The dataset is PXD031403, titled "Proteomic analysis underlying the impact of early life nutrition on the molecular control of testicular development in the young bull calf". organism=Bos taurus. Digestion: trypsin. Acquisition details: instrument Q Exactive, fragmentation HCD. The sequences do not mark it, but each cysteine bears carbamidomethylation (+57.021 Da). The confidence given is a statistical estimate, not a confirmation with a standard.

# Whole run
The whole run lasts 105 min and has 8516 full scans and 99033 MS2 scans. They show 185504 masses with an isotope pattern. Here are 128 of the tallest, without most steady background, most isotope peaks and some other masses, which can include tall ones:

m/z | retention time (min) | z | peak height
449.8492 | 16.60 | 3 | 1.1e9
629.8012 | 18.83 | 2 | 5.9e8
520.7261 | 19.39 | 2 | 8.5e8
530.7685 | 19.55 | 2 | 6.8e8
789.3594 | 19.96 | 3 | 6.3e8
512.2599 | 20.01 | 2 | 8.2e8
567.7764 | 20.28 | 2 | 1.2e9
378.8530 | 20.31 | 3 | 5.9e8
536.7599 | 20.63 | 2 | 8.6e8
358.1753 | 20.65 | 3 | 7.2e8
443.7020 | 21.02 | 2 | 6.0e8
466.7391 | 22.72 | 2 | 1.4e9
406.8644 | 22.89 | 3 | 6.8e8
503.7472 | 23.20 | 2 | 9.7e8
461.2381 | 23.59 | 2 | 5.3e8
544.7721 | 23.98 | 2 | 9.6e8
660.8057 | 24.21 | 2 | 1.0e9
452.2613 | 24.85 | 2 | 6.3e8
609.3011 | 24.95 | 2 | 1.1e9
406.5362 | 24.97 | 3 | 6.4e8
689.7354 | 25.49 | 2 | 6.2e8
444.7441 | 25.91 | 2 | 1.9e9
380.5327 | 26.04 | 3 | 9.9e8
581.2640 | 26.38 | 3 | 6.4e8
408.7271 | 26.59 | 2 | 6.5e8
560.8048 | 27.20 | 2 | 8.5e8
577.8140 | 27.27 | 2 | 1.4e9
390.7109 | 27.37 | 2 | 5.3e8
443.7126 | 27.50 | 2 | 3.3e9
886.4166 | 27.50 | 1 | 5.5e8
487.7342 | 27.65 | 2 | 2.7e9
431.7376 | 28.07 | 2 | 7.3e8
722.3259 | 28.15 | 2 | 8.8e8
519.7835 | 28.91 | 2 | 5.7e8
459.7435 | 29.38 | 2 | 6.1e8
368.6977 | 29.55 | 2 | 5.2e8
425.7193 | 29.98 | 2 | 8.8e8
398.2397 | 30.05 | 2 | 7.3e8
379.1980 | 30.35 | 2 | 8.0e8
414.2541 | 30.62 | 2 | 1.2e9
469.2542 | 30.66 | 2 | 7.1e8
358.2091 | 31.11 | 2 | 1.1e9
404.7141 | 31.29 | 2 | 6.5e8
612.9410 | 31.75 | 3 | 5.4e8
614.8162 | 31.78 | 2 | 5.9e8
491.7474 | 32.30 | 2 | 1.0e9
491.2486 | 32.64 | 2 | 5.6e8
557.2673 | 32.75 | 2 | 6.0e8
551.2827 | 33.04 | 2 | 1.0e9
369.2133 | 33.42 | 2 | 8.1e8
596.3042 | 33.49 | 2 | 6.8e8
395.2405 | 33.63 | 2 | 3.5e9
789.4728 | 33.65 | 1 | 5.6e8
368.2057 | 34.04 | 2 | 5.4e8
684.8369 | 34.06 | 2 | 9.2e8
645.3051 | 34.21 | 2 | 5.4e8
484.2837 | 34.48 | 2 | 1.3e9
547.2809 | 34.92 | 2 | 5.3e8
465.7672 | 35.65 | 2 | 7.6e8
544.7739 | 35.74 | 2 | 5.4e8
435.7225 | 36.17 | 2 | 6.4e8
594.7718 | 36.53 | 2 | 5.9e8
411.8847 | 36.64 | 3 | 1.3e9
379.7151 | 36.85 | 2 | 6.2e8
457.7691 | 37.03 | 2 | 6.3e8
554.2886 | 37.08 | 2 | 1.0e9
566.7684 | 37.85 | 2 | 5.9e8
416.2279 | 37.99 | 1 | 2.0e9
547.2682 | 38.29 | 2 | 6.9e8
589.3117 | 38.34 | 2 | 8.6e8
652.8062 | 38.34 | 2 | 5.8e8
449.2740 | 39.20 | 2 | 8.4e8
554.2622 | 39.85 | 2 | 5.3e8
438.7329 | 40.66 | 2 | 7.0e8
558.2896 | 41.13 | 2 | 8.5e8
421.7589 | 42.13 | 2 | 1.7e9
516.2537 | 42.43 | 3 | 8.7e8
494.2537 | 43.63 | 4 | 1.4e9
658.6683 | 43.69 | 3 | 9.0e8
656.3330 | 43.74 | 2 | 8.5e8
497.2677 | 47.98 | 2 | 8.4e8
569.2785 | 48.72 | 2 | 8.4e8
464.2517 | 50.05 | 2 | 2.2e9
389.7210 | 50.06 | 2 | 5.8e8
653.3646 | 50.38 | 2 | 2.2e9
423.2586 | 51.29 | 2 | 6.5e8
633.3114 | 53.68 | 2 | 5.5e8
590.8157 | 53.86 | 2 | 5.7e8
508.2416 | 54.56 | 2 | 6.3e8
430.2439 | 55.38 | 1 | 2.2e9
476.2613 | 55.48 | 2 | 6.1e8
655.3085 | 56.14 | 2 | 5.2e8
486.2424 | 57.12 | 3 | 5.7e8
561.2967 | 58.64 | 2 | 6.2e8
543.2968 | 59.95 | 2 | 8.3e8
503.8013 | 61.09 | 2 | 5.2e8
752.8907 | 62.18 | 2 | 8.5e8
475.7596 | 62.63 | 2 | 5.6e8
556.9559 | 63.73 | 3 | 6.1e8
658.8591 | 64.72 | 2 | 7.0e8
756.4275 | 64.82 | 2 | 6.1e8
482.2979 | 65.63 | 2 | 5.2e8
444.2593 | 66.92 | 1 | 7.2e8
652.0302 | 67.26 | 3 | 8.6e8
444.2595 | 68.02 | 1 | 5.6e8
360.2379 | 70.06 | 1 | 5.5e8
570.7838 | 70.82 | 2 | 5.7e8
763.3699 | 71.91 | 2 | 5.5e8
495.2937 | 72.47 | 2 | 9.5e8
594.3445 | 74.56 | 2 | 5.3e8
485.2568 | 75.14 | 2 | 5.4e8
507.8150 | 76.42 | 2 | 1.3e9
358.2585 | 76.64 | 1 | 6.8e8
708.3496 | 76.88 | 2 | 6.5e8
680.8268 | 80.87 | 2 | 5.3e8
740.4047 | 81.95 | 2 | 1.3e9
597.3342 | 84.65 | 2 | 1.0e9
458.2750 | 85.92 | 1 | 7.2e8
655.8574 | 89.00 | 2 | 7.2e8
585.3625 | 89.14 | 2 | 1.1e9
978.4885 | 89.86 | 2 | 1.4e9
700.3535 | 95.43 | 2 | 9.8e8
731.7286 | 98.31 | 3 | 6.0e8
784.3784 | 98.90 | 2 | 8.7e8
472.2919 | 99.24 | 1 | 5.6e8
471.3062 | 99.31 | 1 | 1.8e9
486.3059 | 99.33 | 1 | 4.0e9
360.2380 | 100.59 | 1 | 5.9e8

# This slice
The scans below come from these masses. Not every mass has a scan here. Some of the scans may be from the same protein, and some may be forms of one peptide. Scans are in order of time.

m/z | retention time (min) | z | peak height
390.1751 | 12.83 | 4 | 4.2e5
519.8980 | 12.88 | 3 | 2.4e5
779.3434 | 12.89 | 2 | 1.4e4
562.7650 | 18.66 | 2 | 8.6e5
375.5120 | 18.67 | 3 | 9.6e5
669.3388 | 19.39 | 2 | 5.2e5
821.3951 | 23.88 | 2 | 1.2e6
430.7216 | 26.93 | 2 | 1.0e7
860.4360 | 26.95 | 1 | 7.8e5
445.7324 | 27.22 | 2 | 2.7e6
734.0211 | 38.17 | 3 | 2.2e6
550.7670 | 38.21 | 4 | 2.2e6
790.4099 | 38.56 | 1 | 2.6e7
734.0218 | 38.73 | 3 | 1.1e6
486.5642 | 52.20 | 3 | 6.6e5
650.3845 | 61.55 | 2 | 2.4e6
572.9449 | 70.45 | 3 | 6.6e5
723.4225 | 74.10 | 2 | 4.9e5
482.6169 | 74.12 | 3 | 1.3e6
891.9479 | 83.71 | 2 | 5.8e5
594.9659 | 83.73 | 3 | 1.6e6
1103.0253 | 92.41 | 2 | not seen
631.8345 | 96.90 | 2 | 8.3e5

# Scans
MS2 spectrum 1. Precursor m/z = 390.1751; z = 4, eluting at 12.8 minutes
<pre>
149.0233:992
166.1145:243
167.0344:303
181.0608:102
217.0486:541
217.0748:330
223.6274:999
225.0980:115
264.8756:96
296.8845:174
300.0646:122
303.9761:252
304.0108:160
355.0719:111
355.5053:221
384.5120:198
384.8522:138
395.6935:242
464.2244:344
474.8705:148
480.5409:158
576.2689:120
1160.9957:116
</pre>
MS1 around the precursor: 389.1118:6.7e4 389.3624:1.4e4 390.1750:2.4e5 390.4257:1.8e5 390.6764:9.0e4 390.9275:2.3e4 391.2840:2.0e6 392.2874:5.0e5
Leading candidate: ENYSHHTQDDRR - 0.99
From: TATA-box binding protein associated factor 15 (TAF15, A0AAA9SH86)
Identified fragments: 166.1145 y2++, 223.6274 y3++, 355.5053 y8+++, 384.5120 y9+++, 395.6935 y6++, 464.2244 y7++, 576.2689 y9++

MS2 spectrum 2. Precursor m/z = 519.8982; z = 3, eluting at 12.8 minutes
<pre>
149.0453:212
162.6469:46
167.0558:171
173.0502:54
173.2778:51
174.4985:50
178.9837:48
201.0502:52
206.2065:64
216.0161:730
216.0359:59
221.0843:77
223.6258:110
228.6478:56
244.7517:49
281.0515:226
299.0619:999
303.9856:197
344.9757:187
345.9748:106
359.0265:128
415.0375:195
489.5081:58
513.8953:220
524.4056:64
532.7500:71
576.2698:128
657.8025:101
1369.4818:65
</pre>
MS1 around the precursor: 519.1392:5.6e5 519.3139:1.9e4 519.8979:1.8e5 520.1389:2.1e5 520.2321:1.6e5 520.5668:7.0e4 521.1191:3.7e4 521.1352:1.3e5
Leading candidate: ENYSHHTQDDRR - 0.90
From: TATA-box binding protein associated factor 15 (TAF15, A0AAA9SH86)
Identified fragments: 223.6258 y3++, 513.8953 precursor-H2O+++, 532.7500 y8++, 576.2698 y9++, 657.8025 y10++

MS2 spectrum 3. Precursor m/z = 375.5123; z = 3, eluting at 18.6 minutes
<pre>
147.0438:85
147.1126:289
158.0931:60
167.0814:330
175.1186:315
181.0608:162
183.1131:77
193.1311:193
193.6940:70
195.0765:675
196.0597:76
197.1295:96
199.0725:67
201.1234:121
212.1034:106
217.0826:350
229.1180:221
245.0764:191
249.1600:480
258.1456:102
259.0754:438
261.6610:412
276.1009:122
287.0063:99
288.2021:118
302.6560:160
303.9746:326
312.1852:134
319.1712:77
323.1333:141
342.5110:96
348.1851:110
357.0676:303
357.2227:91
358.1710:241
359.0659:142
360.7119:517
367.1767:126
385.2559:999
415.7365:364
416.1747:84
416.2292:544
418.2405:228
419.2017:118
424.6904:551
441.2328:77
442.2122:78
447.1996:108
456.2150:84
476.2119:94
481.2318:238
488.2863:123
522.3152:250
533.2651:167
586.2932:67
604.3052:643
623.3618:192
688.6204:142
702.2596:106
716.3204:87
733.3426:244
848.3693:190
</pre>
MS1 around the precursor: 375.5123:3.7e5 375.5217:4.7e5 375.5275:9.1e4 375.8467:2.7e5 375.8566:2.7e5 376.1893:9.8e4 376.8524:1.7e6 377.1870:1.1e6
Leading candidate: YLDEADRDK - 0.99
From: High mobility group protein 20A (HMG20A, Q0VCL5)
Identified fragments: 147.1126 y1, 249.1600 a2, 302.6560 y5++, 358.1710 y6-H2O++, 367.1767 y6++, 416.1747 y7-NH3++, 418.2405 y3, 424.6904 y7++, 481.2318 y8++, 533.2651 y4, 586.2932 y5-H2O, 604.3052 y5, 716.3204 y6-NH3, 733.3426 y6, 848.3693 y7

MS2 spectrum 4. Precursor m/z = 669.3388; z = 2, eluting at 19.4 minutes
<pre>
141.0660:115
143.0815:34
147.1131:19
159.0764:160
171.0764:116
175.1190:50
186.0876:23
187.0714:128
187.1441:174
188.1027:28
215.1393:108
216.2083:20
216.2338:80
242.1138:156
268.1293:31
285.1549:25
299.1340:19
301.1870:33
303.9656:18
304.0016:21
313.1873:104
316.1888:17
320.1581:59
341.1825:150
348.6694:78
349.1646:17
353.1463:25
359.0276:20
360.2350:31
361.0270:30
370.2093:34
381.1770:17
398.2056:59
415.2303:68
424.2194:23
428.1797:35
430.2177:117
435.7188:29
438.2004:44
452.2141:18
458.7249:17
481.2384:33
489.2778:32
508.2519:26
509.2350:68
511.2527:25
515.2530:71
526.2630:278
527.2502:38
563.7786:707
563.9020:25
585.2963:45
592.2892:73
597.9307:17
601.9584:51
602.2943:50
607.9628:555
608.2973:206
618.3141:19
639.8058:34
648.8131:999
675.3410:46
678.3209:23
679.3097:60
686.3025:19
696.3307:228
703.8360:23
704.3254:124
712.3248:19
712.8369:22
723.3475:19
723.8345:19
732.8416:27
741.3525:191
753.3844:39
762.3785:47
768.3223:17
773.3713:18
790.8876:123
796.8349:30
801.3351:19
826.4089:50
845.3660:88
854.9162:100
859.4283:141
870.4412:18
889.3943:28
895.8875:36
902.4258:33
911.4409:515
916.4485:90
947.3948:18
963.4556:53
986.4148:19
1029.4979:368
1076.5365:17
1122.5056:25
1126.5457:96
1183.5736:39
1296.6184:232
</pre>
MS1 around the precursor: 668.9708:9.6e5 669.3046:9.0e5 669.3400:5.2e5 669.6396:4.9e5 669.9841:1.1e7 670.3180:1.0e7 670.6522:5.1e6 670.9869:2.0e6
Leading candidate: VAREPEAPPEDK - 0.85
From: Phosphatidate cytidylyltransferase 2 (CDS2, A0JNC1)
Identified fragments: 147.1131 y1, 320.1581 y6-NH3++, 585.2963 y5, 753.3844 b7, 1076.5365 b10

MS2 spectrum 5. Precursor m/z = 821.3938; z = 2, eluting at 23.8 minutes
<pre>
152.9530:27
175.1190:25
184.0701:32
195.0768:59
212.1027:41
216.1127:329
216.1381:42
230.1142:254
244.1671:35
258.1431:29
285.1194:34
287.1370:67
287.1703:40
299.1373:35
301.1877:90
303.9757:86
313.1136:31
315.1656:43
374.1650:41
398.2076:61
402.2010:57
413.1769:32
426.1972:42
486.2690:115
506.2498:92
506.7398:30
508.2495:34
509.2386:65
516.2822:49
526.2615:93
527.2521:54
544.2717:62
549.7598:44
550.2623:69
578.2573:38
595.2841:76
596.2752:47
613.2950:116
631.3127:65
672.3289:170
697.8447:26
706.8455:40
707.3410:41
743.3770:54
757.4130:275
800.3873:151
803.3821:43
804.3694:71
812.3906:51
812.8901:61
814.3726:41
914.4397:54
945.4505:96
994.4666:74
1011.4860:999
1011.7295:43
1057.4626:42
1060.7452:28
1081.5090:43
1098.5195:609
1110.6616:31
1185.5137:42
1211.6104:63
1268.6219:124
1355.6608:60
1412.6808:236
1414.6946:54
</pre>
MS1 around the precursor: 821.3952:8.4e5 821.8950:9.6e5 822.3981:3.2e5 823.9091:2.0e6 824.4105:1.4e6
Leading candidate: TQGSGLSPNGAGEGQGPK - 0.99
From: Bifunctional glutamate/proline--tRNA ligase (EPRS1, A0AAA9TMZ2)
Identified fragments: 212.1027 b2-H2O, 230.1142 b2, 244.1671 y2, 258.1431 int SGL, 287.1370 b3, 299.1373 int SPN, 301.1877 y3, 315.1656 int GSGL, 374.1650 b4, 413.1769 b5-H2O, 486.2690 y5, 506.2498 y11++, 516.2822 a6, 526.2615 b6-H2O, 527.2521 b6-NH3, 544.2717 b6, 549.7598 y12++, 613.2950 b7-H2O, 631.3127 b7, 672.3289 y7, 697.8447 y16-H2O++, 706.8455 y16++, 707.3410 y16++ iso1, 743.3770 y8, 800.3873 y9, 812.3906 precursor-H2O++, 812.8901 precursor-NH3++, 914.4397 y10, 994.4666 y11-NH3, 1011.4860 y11, 1081.5090 y12-NH3, 1098.5195 y12, 1211.6104 y13, 1268.6219 y14, 1355.6608 y15, 1412.6808 y16

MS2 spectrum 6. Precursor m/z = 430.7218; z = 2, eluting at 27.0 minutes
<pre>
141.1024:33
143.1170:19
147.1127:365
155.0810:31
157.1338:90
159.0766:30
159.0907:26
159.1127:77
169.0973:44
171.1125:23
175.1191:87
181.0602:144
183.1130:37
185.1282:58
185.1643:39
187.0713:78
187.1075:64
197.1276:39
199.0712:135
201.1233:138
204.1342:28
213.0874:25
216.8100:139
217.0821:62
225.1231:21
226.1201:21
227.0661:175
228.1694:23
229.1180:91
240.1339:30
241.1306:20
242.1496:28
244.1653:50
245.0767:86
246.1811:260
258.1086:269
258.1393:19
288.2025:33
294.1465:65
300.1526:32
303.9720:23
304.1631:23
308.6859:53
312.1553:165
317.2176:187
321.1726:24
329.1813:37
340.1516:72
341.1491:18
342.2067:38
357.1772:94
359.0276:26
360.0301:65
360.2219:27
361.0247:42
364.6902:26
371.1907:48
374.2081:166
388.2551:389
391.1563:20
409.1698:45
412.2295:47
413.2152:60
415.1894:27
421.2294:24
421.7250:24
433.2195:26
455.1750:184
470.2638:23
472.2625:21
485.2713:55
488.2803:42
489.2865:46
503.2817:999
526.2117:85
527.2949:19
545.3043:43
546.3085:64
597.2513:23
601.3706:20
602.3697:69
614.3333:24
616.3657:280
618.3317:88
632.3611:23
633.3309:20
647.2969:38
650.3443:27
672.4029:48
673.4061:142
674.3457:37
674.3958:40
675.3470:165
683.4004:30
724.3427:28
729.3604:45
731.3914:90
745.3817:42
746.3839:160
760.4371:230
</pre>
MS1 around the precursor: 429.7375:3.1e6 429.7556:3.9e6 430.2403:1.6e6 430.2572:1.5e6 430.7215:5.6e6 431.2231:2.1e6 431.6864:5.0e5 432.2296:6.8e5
Leading candidate: EDIDAAVK - 0.99
From: Bifunctional glutamate/proline--tRNA ligase (EPRS1, A0AAA9TMZ2)
Identified fragments: 143.1170 int AV-CO, 147.1127 y1, 159.0766 int DA-CO, 171.1125 int AV, 187.0713 int DA, 201.1233 int DI-CO, 217.0821 a2, 227.0661 b2-H2O, 228.1694 y2-H2O, 229.1180 int DI, 242.1496 int AAV, 245.0767 b2, 246.1811 y2, 258.1086 int DAA, 300.1526 int IDA, 308.6859 y6++, 317.2176 y3, 340.1516 b3-H2O, 357.1772 int DAAV, 371.1907 int IDAA, 388.2551 y4, 455.1750 b4-H2O, 485.2713 y5-H2O, 503.2817 y5, 526.2117 b5-H2O, 597.2513 b6-H2O, 616.3657 y6, 731.3914 y7

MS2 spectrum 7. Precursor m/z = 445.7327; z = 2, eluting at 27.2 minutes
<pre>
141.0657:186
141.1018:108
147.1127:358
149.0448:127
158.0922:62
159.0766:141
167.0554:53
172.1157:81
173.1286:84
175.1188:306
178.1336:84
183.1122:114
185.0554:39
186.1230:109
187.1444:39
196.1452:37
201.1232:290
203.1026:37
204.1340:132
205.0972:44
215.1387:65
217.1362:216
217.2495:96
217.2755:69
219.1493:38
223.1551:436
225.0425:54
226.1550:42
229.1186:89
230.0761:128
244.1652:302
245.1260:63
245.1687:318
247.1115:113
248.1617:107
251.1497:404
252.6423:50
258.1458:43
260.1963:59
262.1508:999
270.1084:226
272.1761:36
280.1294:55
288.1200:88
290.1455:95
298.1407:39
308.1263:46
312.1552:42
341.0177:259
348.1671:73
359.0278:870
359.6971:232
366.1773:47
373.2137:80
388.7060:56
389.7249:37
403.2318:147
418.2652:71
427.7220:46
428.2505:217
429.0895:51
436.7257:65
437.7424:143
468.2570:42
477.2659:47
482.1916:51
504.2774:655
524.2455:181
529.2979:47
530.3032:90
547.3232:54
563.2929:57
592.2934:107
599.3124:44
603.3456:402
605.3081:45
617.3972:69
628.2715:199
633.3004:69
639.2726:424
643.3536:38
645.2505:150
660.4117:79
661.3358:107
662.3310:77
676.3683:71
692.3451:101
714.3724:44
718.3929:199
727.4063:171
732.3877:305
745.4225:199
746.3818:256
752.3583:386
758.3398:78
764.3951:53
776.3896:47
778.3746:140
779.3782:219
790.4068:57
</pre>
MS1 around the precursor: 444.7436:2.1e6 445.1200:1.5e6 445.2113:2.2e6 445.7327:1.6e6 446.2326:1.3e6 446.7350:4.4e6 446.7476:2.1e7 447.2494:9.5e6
Leading candidate: GTEVTLDR - 0.99
From: Hyaluronan binding protein 4 (HABP4, A2VDN1)
Identified fragments: 141.0657 b2-H2O, 158.0922 y1-NH3, 159.0766 b2, 175.1188 y1, 252.6423 y4++, 270.1084 b3-H2O, 288.1200 b3, 290.1455 y2, 403.2318 y3, 436.7257 precursor-H2O++, 504.2774 y4, 603.3456 y5, 714.3724 y6-H2O, 732.3877 y6
Likely interfering peptide: HLDFDSR (2+, m/z 445.21): 251.1497 b2, 262.1508 y2, 366.1773 b3, 524.2455 y4, 628.2715 b5, 639.2726 y5, 752.3583 y6

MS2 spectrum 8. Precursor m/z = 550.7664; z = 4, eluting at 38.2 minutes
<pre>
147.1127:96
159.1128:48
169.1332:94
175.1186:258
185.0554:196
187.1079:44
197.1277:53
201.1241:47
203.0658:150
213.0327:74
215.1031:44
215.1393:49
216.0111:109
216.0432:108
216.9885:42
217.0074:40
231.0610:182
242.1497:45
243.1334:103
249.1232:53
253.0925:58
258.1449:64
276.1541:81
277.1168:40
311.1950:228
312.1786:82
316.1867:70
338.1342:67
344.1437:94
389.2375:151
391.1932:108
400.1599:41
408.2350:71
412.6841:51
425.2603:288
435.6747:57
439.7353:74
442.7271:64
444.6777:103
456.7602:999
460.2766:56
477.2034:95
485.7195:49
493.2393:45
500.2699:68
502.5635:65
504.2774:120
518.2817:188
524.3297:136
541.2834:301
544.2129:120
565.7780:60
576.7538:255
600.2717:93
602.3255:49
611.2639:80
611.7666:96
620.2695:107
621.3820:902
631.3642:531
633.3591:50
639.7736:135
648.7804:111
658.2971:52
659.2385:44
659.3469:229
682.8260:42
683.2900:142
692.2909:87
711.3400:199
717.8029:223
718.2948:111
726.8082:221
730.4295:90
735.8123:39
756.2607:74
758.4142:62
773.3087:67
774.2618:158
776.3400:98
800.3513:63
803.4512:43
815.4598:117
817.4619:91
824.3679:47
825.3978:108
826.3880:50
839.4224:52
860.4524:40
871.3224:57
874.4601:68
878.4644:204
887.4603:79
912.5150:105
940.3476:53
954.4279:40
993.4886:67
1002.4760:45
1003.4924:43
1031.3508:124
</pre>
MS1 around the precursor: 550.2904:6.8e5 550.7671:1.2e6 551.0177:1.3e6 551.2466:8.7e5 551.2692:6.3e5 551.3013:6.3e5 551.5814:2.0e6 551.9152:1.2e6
Leading candidate: RAEAGDSHEQASGSSVLELEK - 0.99
From: Protein HP-25 homolog 1 (Q2KIX7)
Identified fragments: 147.1127 y1, 258.1449 y2-H2O, 276.1541 y2, 316.1867 y5++, 389.2375 y3, 412.6841 b8++, 477.2034 b9++, 500.2699 y4-H2O, 518.2817 y4, 576.7538 b11++, 600.2717 b6, 611.2639 b12-H2O++, 611.7666 b12-H2O++ iso1, 620.2695 b12++, 631.3642 y5, 639.7736 b13-H2O++, 648.7804 b13++, 658.2971 y19+++, 683.2900 b14-H2O++, 692.2909 b14++, 726.8082 b15-H2O++, 730.4295 y6, 735.8123 b15++, 776.3400 b16-H2O++, 817.4619 y7, 824.3679 b8, 887.4603 y8-NH3, 954.4279 b19-NH3++

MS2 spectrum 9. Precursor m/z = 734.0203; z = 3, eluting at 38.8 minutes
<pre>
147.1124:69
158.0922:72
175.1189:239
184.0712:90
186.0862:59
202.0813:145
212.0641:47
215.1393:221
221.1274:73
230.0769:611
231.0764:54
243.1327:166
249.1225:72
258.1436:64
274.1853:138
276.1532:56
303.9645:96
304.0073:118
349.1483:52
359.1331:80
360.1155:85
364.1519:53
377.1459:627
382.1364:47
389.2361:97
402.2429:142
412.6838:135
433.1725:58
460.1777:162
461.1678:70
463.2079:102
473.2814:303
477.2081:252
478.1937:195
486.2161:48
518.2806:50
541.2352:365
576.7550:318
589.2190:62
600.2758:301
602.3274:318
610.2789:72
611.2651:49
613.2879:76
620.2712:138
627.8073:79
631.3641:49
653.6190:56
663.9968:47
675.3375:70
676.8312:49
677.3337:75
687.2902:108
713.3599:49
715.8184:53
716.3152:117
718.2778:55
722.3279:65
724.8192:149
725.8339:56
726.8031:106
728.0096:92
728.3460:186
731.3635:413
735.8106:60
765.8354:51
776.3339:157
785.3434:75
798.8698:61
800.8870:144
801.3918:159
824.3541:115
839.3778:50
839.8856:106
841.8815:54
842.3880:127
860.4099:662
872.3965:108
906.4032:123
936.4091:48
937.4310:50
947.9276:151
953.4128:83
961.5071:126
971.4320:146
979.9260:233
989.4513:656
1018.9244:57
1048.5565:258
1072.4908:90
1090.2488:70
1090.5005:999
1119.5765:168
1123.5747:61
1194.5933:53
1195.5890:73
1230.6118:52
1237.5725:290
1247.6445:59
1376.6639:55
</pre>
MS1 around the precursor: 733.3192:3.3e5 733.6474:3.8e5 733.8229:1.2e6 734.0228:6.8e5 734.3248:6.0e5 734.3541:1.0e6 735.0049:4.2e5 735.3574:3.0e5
The same neutral mass as scan 8, in a different charge state. Shared peaks include scan 8's b11++, b12++, b15++, y1, y2, y3, y4 and y5.
Leading candidate: RAEAGDSHEQASGSSVLELEK - 0.99
From: Protein HP-25 homolog 1 (Q2KIX7)
Identified fragments: 147.1124 y1, 258.1436 y2-H2O, 276.1532 y2, 389.2361 y3, 412.6838 b8++, 477.2081 b9++, 518.2806 y4, 541.2352 b10++, 576.7550 b11++, 600.2758 b6, 611.2651 b12-H2O++, 620.2712 b12++, 631.3641 y5, 726.8031 b15-H2O++, 728.0096 precursor-H2O+++, 728.3460 precursor-NH3+++, 735.8106 b15++, 776.3339 b16-H2O++, 785.3434 b16++, 800.8870 y15++, 801.3918 y15++ iso1, 824.3541 b8, 841.8815 b17++, 906.4032 b18++, 953.4128 b9, 961.5071 y9, 1048.5565 y10, 1119.5765 y11, 1230.6118 y12-NH3, 1247.6445 y12, 1376.6639 y13
Likely interfering peptide: NDFTEEEEAQVR (2+, m/z 733.82): 175.1189 y1, 230.0769 b2, 274.1853 y2, 377.1459 b3, 402.2429 y3, 473.2814 y4, 478.1937 b4, 602.3274 y5, 731.3635 y6, 860.4099 y7, 989.4513 y8, 1090.5005 y9, 1237.5725 y10

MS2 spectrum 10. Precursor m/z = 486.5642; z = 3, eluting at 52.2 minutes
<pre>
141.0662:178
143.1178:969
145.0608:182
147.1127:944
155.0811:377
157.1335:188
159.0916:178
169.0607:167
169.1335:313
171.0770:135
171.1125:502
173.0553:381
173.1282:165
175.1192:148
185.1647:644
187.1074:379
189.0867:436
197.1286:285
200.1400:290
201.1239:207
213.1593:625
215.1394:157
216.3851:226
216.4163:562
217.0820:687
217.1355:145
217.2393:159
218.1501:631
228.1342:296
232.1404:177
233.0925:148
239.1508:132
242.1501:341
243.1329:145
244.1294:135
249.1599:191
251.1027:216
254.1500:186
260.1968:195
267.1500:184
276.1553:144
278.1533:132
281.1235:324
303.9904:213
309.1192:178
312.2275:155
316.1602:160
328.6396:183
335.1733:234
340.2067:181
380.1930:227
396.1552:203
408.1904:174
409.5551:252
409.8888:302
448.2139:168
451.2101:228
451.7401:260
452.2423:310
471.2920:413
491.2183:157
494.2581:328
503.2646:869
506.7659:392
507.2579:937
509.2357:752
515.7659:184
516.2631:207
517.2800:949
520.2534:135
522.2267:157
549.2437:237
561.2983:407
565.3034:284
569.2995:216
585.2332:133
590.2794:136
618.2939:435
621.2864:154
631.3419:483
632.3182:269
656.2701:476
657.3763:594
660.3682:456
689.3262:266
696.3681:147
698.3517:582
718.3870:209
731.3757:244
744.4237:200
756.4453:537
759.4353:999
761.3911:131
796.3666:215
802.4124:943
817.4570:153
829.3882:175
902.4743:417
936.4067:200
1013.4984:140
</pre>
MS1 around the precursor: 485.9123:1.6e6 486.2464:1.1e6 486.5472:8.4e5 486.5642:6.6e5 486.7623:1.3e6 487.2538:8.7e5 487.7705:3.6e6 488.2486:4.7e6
Leading candidate: HEELM[Oxidation]LGDPCLK - 0.99
From: Bifunctional glutamate/proline--tRNA ligase (EPRS1, A0AAA9TMZ2)
Identified fragments: 147.1127 y1, 260.1968 y2, 328.6396 b5++, 396.1552 b3, 509.2357 b4, 517.2800 y4, 656.2701 b5, 689.3262 y6, 802.4124 y7
Likely interfering peptide: VIVVITDGR (2+, m/z 486.30): 175.1192 y1, 213.1593 b2, 232.1404 y2, 312.2275 b3, 448.2139 y4, 561.2983 y5, 660.3682 y6, 759.4353 y7

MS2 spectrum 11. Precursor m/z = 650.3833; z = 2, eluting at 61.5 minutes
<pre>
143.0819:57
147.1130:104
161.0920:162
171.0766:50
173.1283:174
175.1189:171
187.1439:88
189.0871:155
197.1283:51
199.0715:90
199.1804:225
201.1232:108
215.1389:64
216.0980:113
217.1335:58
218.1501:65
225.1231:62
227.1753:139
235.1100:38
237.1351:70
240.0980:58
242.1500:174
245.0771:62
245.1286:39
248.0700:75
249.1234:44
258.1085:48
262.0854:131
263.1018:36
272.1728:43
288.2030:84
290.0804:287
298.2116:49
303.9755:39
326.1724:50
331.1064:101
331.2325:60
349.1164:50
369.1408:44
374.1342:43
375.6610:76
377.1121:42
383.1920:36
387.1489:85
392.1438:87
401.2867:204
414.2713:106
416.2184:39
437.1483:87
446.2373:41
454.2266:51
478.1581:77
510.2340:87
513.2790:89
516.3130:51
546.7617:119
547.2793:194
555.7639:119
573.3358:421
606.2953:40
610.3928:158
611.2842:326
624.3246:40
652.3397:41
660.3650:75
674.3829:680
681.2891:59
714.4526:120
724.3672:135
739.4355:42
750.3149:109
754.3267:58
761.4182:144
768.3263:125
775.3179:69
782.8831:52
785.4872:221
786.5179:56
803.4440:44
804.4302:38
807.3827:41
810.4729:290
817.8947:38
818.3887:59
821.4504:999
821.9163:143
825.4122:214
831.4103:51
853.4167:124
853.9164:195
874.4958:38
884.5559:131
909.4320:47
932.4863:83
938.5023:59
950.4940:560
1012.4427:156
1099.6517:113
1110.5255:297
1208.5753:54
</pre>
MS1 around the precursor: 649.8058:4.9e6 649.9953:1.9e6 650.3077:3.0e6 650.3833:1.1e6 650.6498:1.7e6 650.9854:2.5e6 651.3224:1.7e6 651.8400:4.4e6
Leading candidate: TVSQVAGVVQLAK - 0.90
From: Mitochondrial potassium channel (CCDC51, Q5E9Q3)
Identified fragments: 147.1130 y1, 173.1283 a2, 201.1232 b2, 218.1501 y2, 331.2325 y3, 416.2184 b4, 714.4526 y7, 785.4872 y8, 884.5559 y9, 1099.6517 y11
Likely interfering peptide: VHSENNSPFLTITSM[Oxidation]TR (3+, m/z 650.65): 175.1189 y1, 237.1351 b2, 510.2340 y4, 611.2842 y5, 724.3672 y6, 768.3263 b7, 825.4122 y7, 938.5023 y8, 1012.4427 b9

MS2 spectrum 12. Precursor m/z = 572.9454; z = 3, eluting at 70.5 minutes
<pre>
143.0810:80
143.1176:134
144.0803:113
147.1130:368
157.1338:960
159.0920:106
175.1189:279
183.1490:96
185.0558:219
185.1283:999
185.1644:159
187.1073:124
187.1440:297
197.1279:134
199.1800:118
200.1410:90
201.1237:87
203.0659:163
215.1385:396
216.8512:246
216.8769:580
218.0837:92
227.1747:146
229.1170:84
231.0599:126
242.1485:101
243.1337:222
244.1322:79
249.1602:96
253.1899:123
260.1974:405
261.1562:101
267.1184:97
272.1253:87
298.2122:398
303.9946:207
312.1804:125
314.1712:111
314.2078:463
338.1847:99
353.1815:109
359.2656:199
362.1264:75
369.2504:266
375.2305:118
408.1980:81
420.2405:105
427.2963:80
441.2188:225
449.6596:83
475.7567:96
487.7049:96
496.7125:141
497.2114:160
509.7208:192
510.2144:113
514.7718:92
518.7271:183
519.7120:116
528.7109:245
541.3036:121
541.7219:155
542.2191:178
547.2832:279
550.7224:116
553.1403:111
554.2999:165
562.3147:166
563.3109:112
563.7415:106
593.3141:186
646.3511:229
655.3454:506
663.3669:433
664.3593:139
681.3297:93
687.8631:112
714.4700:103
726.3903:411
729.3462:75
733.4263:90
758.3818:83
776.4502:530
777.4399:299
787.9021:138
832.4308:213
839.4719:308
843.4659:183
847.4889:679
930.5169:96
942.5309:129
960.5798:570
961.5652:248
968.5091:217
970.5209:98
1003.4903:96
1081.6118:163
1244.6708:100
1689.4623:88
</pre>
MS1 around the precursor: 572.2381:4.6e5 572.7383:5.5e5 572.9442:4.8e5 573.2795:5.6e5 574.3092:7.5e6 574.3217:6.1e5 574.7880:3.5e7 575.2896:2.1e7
Leading candidate: DDNQYLELATLEHR - 0.99
From: Mitochondrial potassium channel (CCDC51, Q5E9Q3)
Identified fragments: 175.1189 y1, 203.0659 a2, 231.0599 b2, 312.1804 y2, 420.2405 y7++, 441.2188 y3, 475.7567 y8-H2O++, 541.3036 y9++, 554.2999 y4, 655.3454 y5, 726.3903 y6, 839.4719 y7, 968.5091 y8, 1081.6118 y9, 1244.6708 y10
Likely interfering peptide: AILALTSTLNK (2+, m/z 572.85): 147.1130 y1, 185.1283 b2, 261.1562 y2, 298.2122 b3, 369.2504 b4, 663.3669 y6, 776.4502 y7, 847.4889 y8

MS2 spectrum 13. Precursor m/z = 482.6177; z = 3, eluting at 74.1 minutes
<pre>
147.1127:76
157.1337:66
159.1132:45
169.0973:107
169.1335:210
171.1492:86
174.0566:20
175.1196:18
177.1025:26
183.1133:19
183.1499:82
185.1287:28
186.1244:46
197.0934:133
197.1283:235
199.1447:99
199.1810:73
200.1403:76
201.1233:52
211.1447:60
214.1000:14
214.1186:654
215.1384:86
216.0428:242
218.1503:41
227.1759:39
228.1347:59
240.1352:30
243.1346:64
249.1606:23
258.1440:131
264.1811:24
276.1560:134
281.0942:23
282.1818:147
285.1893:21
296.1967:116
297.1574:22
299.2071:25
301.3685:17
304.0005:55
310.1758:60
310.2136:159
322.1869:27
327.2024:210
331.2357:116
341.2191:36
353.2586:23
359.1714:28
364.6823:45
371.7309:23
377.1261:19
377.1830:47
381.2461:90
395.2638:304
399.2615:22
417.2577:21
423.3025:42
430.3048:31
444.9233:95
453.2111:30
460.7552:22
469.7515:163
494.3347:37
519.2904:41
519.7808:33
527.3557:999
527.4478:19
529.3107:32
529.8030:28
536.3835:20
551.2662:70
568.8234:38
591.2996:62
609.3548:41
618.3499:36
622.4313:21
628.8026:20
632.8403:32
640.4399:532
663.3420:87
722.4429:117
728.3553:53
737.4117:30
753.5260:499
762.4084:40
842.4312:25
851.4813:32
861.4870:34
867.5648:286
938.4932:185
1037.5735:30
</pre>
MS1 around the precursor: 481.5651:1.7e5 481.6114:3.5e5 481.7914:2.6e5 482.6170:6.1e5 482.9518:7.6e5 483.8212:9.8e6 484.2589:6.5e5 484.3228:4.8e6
Leading candidate: LPVVVPLHSLDEK - 0.99
From: ATP-dependent clpX-like chaperone, mitochondrial (CLPX, F1N155)
Identified fragments: 147.1127 y1, 183.1499 a2, 211.1447 b2, 258.1440 y2-H2O, 276.1560 y2, 310.2136 b3, 364.6823 y6++, 444.9233 y12+++, 469.7515 y8++, 519.2904 y9++, 568.8234 y10++, 591.2996 y5, 609.3548 y11-H2O++, 618.3499 y11++, 728.3553 y6, 938.4932 y8, 1037.5735 y9

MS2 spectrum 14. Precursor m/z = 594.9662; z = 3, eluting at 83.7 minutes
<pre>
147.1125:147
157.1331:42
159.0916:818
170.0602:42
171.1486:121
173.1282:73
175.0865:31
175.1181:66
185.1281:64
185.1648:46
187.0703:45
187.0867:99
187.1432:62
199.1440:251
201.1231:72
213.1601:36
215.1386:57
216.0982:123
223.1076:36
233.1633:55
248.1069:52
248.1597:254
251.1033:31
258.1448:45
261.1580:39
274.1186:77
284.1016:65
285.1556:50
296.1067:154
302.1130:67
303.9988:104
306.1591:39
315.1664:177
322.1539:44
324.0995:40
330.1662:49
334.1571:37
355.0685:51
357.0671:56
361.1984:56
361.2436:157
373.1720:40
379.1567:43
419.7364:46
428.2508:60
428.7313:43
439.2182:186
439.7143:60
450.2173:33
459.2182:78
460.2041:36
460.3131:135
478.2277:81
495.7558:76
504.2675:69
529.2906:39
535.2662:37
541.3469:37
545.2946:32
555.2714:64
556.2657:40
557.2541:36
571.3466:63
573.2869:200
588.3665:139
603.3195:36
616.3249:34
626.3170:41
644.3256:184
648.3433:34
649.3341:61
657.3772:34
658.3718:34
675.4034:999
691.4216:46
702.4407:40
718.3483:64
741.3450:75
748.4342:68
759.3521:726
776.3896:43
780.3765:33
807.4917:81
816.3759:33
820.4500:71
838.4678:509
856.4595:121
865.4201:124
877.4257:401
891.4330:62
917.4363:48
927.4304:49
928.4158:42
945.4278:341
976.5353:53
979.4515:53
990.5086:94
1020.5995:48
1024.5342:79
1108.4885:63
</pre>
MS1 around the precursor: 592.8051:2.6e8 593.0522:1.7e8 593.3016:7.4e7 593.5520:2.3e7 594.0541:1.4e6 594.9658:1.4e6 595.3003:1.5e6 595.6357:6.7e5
Leading candidate: KEDSLADWYSQVITK - 0.99
From: Bifunctional glutamate/proline--tRNA ligase (EPRS1, A0AAA9TMZ2)
Identified fragments: 147.1125 y1, 157.1331 int LA-CO, 159.0916 imm. W, 173.1282 int SL-CO, 185.1281 int LA, 185.1648 int VI-CO, 187.0703 int AD, 187.0867 b3++, 187.1432 int IT-CO, 201.1231 int SL, 213.1601 int VI, 215.1386 int IT, 216.0982 int SQ, 223.1076 int YS-CO, 248.1597 y2, 251.1033 int YS, 258.1448 b2, 274.1186 int DW-CO, 302.1130 int DW, 315.1664 int SQV, 361.2436 y3, 373.1720 b3, 419.7364 y7++, 428.2508 int SQVI, 460.2041 b4, 460.3131 y4, 478.2277 int YSQV, 504.2675 y8-NH3++, 545.2946 a5, 555.2714 b5-H2O, 556.2657 b5-NH3, 571.3466 y5-NH3, 573.2869 b5, 588.3665 y5, 616.3249 a6, 626.3170 b6-H2O, 644.3256 b6, 658.3718 y6-NH3, 675.4034 y6, 741.3450 b7-H2O, 759.3521 b7, 820.4500 y7-H2O, 838.4678 y7, 917.4363 a8, 927.4304 b8-H2O, 945.4278 b8, 1024.5342 y8, 1108.4885 b9

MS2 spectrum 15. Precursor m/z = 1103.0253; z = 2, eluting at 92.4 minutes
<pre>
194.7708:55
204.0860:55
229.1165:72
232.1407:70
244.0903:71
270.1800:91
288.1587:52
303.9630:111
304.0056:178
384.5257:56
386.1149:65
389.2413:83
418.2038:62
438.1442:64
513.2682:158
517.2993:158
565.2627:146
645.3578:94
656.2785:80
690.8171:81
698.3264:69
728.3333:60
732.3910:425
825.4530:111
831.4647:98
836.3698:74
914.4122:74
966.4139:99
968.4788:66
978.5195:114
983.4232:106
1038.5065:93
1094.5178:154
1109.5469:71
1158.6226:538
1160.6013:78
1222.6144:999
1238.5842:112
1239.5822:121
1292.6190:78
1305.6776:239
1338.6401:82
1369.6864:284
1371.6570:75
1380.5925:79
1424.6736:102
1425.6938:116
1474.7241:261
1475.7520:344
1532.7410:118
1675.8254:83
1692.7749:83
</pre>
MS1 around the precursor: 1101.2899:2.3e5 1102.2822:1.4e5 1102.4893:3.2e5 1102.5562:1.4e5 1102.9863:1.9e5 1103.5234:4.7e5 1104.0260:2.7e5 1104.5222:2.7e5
Leading candidate: LGVENCYFPM[Oxidation]FVSQGALEK - 0.99
From: Bifunctional glutamate/proline--tRNA ligase (EPRS1, A0AAA9TMZ2)
Identified fragments: 229.1165 int VE, 270.1800 b3, 389.2413 y3, 438.1442 int NCY, 513.2682 b5, 517.2993 y5, 645.3578 y6, 656.2785 b6-NH3, 732.3910 y7, 831.4647 y8, 836.3698 b7, 966.4139 b8-NH3, 978.5195 y9, 983.4232 b8, 1094.5178 precursor-NH3++, 1158.6226 y11-CH4SO, 1222.6144 y11, 1369.6864 y12, 1532.7410 y13, 1692.7749 y14

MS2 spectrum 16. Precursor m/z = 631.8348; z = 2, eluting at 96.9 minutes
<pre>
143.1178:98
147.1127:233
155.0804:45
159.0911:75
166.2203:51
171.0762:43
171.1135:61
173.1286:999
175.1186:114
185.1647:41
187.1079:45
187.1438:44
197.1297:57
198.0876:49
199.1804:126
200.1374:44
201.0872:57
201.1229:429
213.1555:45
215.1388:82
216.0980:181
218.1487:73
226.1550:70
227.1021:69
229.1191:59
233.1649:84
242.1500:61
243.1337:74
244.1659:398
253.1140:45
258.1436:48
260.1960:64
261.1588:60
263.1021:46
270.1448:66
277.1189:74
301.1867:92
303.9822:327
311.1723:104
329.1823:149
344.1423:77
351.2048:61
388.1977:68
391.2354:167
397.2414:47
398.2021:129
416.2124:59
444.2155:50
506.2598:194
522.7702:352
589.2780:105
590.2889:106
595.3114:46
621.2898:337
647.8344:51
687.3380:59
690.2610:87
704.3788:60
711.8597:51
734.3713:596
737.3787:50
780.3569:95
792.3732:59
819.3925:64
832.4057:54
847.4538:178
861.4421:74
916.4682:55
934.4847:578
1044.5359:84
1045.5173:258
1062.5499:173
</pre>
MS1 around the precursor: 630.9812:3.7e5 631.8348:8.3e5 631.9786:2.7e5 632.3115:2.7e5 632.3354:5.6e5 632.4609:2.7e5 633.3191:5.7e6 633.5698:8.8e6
Leading candidate: SLQSILDDFPK - 0.99
From: Serine/threonine-protein kinase VRK3 (VRK3, Q2YDN8)
Identified fragments: 147.1127 y1, 173.1286 a2, 198.0876 int QS-H2O, 201.1229 b2, 216.0980 int QS, 226.1550 y2-H2O, 229.1191 int LD, 242.1500 int LQ, 244.1659 y2, 263.1021 int DF, 301.1867 a3, 311.1723 b3-H2O, 329.1823 b3, 344.1423 int LDD, 391.2354 y3, 398.2021 b4-H2O, 416.2124 b4, 506.2598 y4, 522.7702 y9-H2O++, 621.2898 y5, 734.3713 y6, 847.4538 y7, 916.4682 y8-H2O, 934.4847 y8, 1044.5359 y9-H2O, 1045.5173 y9-NH3, 1062.5499 y9

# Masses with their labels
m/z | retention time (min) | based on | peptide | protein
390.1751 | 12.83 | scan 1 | ENYSHHTQDDRR | TAF15
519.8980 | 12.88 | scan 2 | ENYSHHTQDDRR | TAF15
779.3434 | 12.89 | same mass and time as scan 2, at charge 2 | ENYSHHTQDDRR | TAF15
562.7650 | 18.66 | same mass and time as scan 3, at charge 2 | YLDEADRDK | HMG20A
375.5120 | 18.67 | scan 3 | YLDEADRDK | HMG20A
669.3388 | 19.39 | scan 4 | VAREPEAPPEDK | CDS2
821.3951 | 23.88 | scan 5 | TQGSGLSPNGAGEGQGPK | EPRS1
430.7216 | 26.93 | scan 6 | EDIDAAVK | EPRS1
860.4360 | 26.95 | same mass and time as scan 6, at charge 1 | EDIDAAVK | EPRS1
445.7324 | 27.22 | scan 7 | GTEVTLDR | HABP4
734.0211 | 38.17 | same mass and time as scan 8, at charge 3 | RAEAGDSHEQASGSSVLELEK | Protein HP-25 homolog 1 (Q2KIX7)
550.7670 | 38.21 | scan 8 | RAEAGDSHEQASGSSVLELEK | Protein HP-25 homolog 1 (Q2KIX7)
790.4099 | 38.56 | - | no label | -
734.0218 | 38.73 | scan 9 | RAEAGDSHEQASGSSVLELEK | Protein HP-25 homolog 1 (Q2KIX7)
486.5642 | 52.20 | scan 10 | HEELM[Oxidation]LGDPCLK | EPRS1
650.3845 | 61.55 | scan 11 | TVSQVAGVVQLAK | CCDC51
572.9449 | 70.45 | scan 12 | DDNQYLELATLEHR | CCDC51
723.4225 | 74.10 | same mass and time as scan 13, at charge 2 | LPVVVPLHSLDEK | CLPX
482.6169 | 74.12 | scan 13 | LPVVVPLHSLDEK | CLPX
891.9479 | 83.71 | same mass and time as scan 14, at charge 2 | KEDSLADWYSQVITK | EPRS1
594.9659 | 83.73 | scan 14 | KEDSLADWYSQVITK | EPRS1
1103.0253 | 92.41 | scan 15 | LGVENCYFPM[Oxidation]FVSQGALEK | EPRS1
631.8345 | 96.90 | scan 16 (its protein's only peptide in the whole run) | SLQSILDDFPK | VRK3 (rests on one peptide)

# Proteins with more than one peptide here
- Scans 5, 6, 10, 14 and 15: 5 peptides of Bifunctional glutamate/proline--tRNA ligase (EPRS1, A0AAA9TMZ2). These scans cover residues 658-669, 781-788, 998-1015, 1026-1040 and 1077-1095 of its 1518 residues.
- Scans 11 and 12: 2 peptides of Mitochondrial potassium channel (CCDC51, Q5E9Q3). These scans cover residues 138-151 and 324-336 of its 404 residues.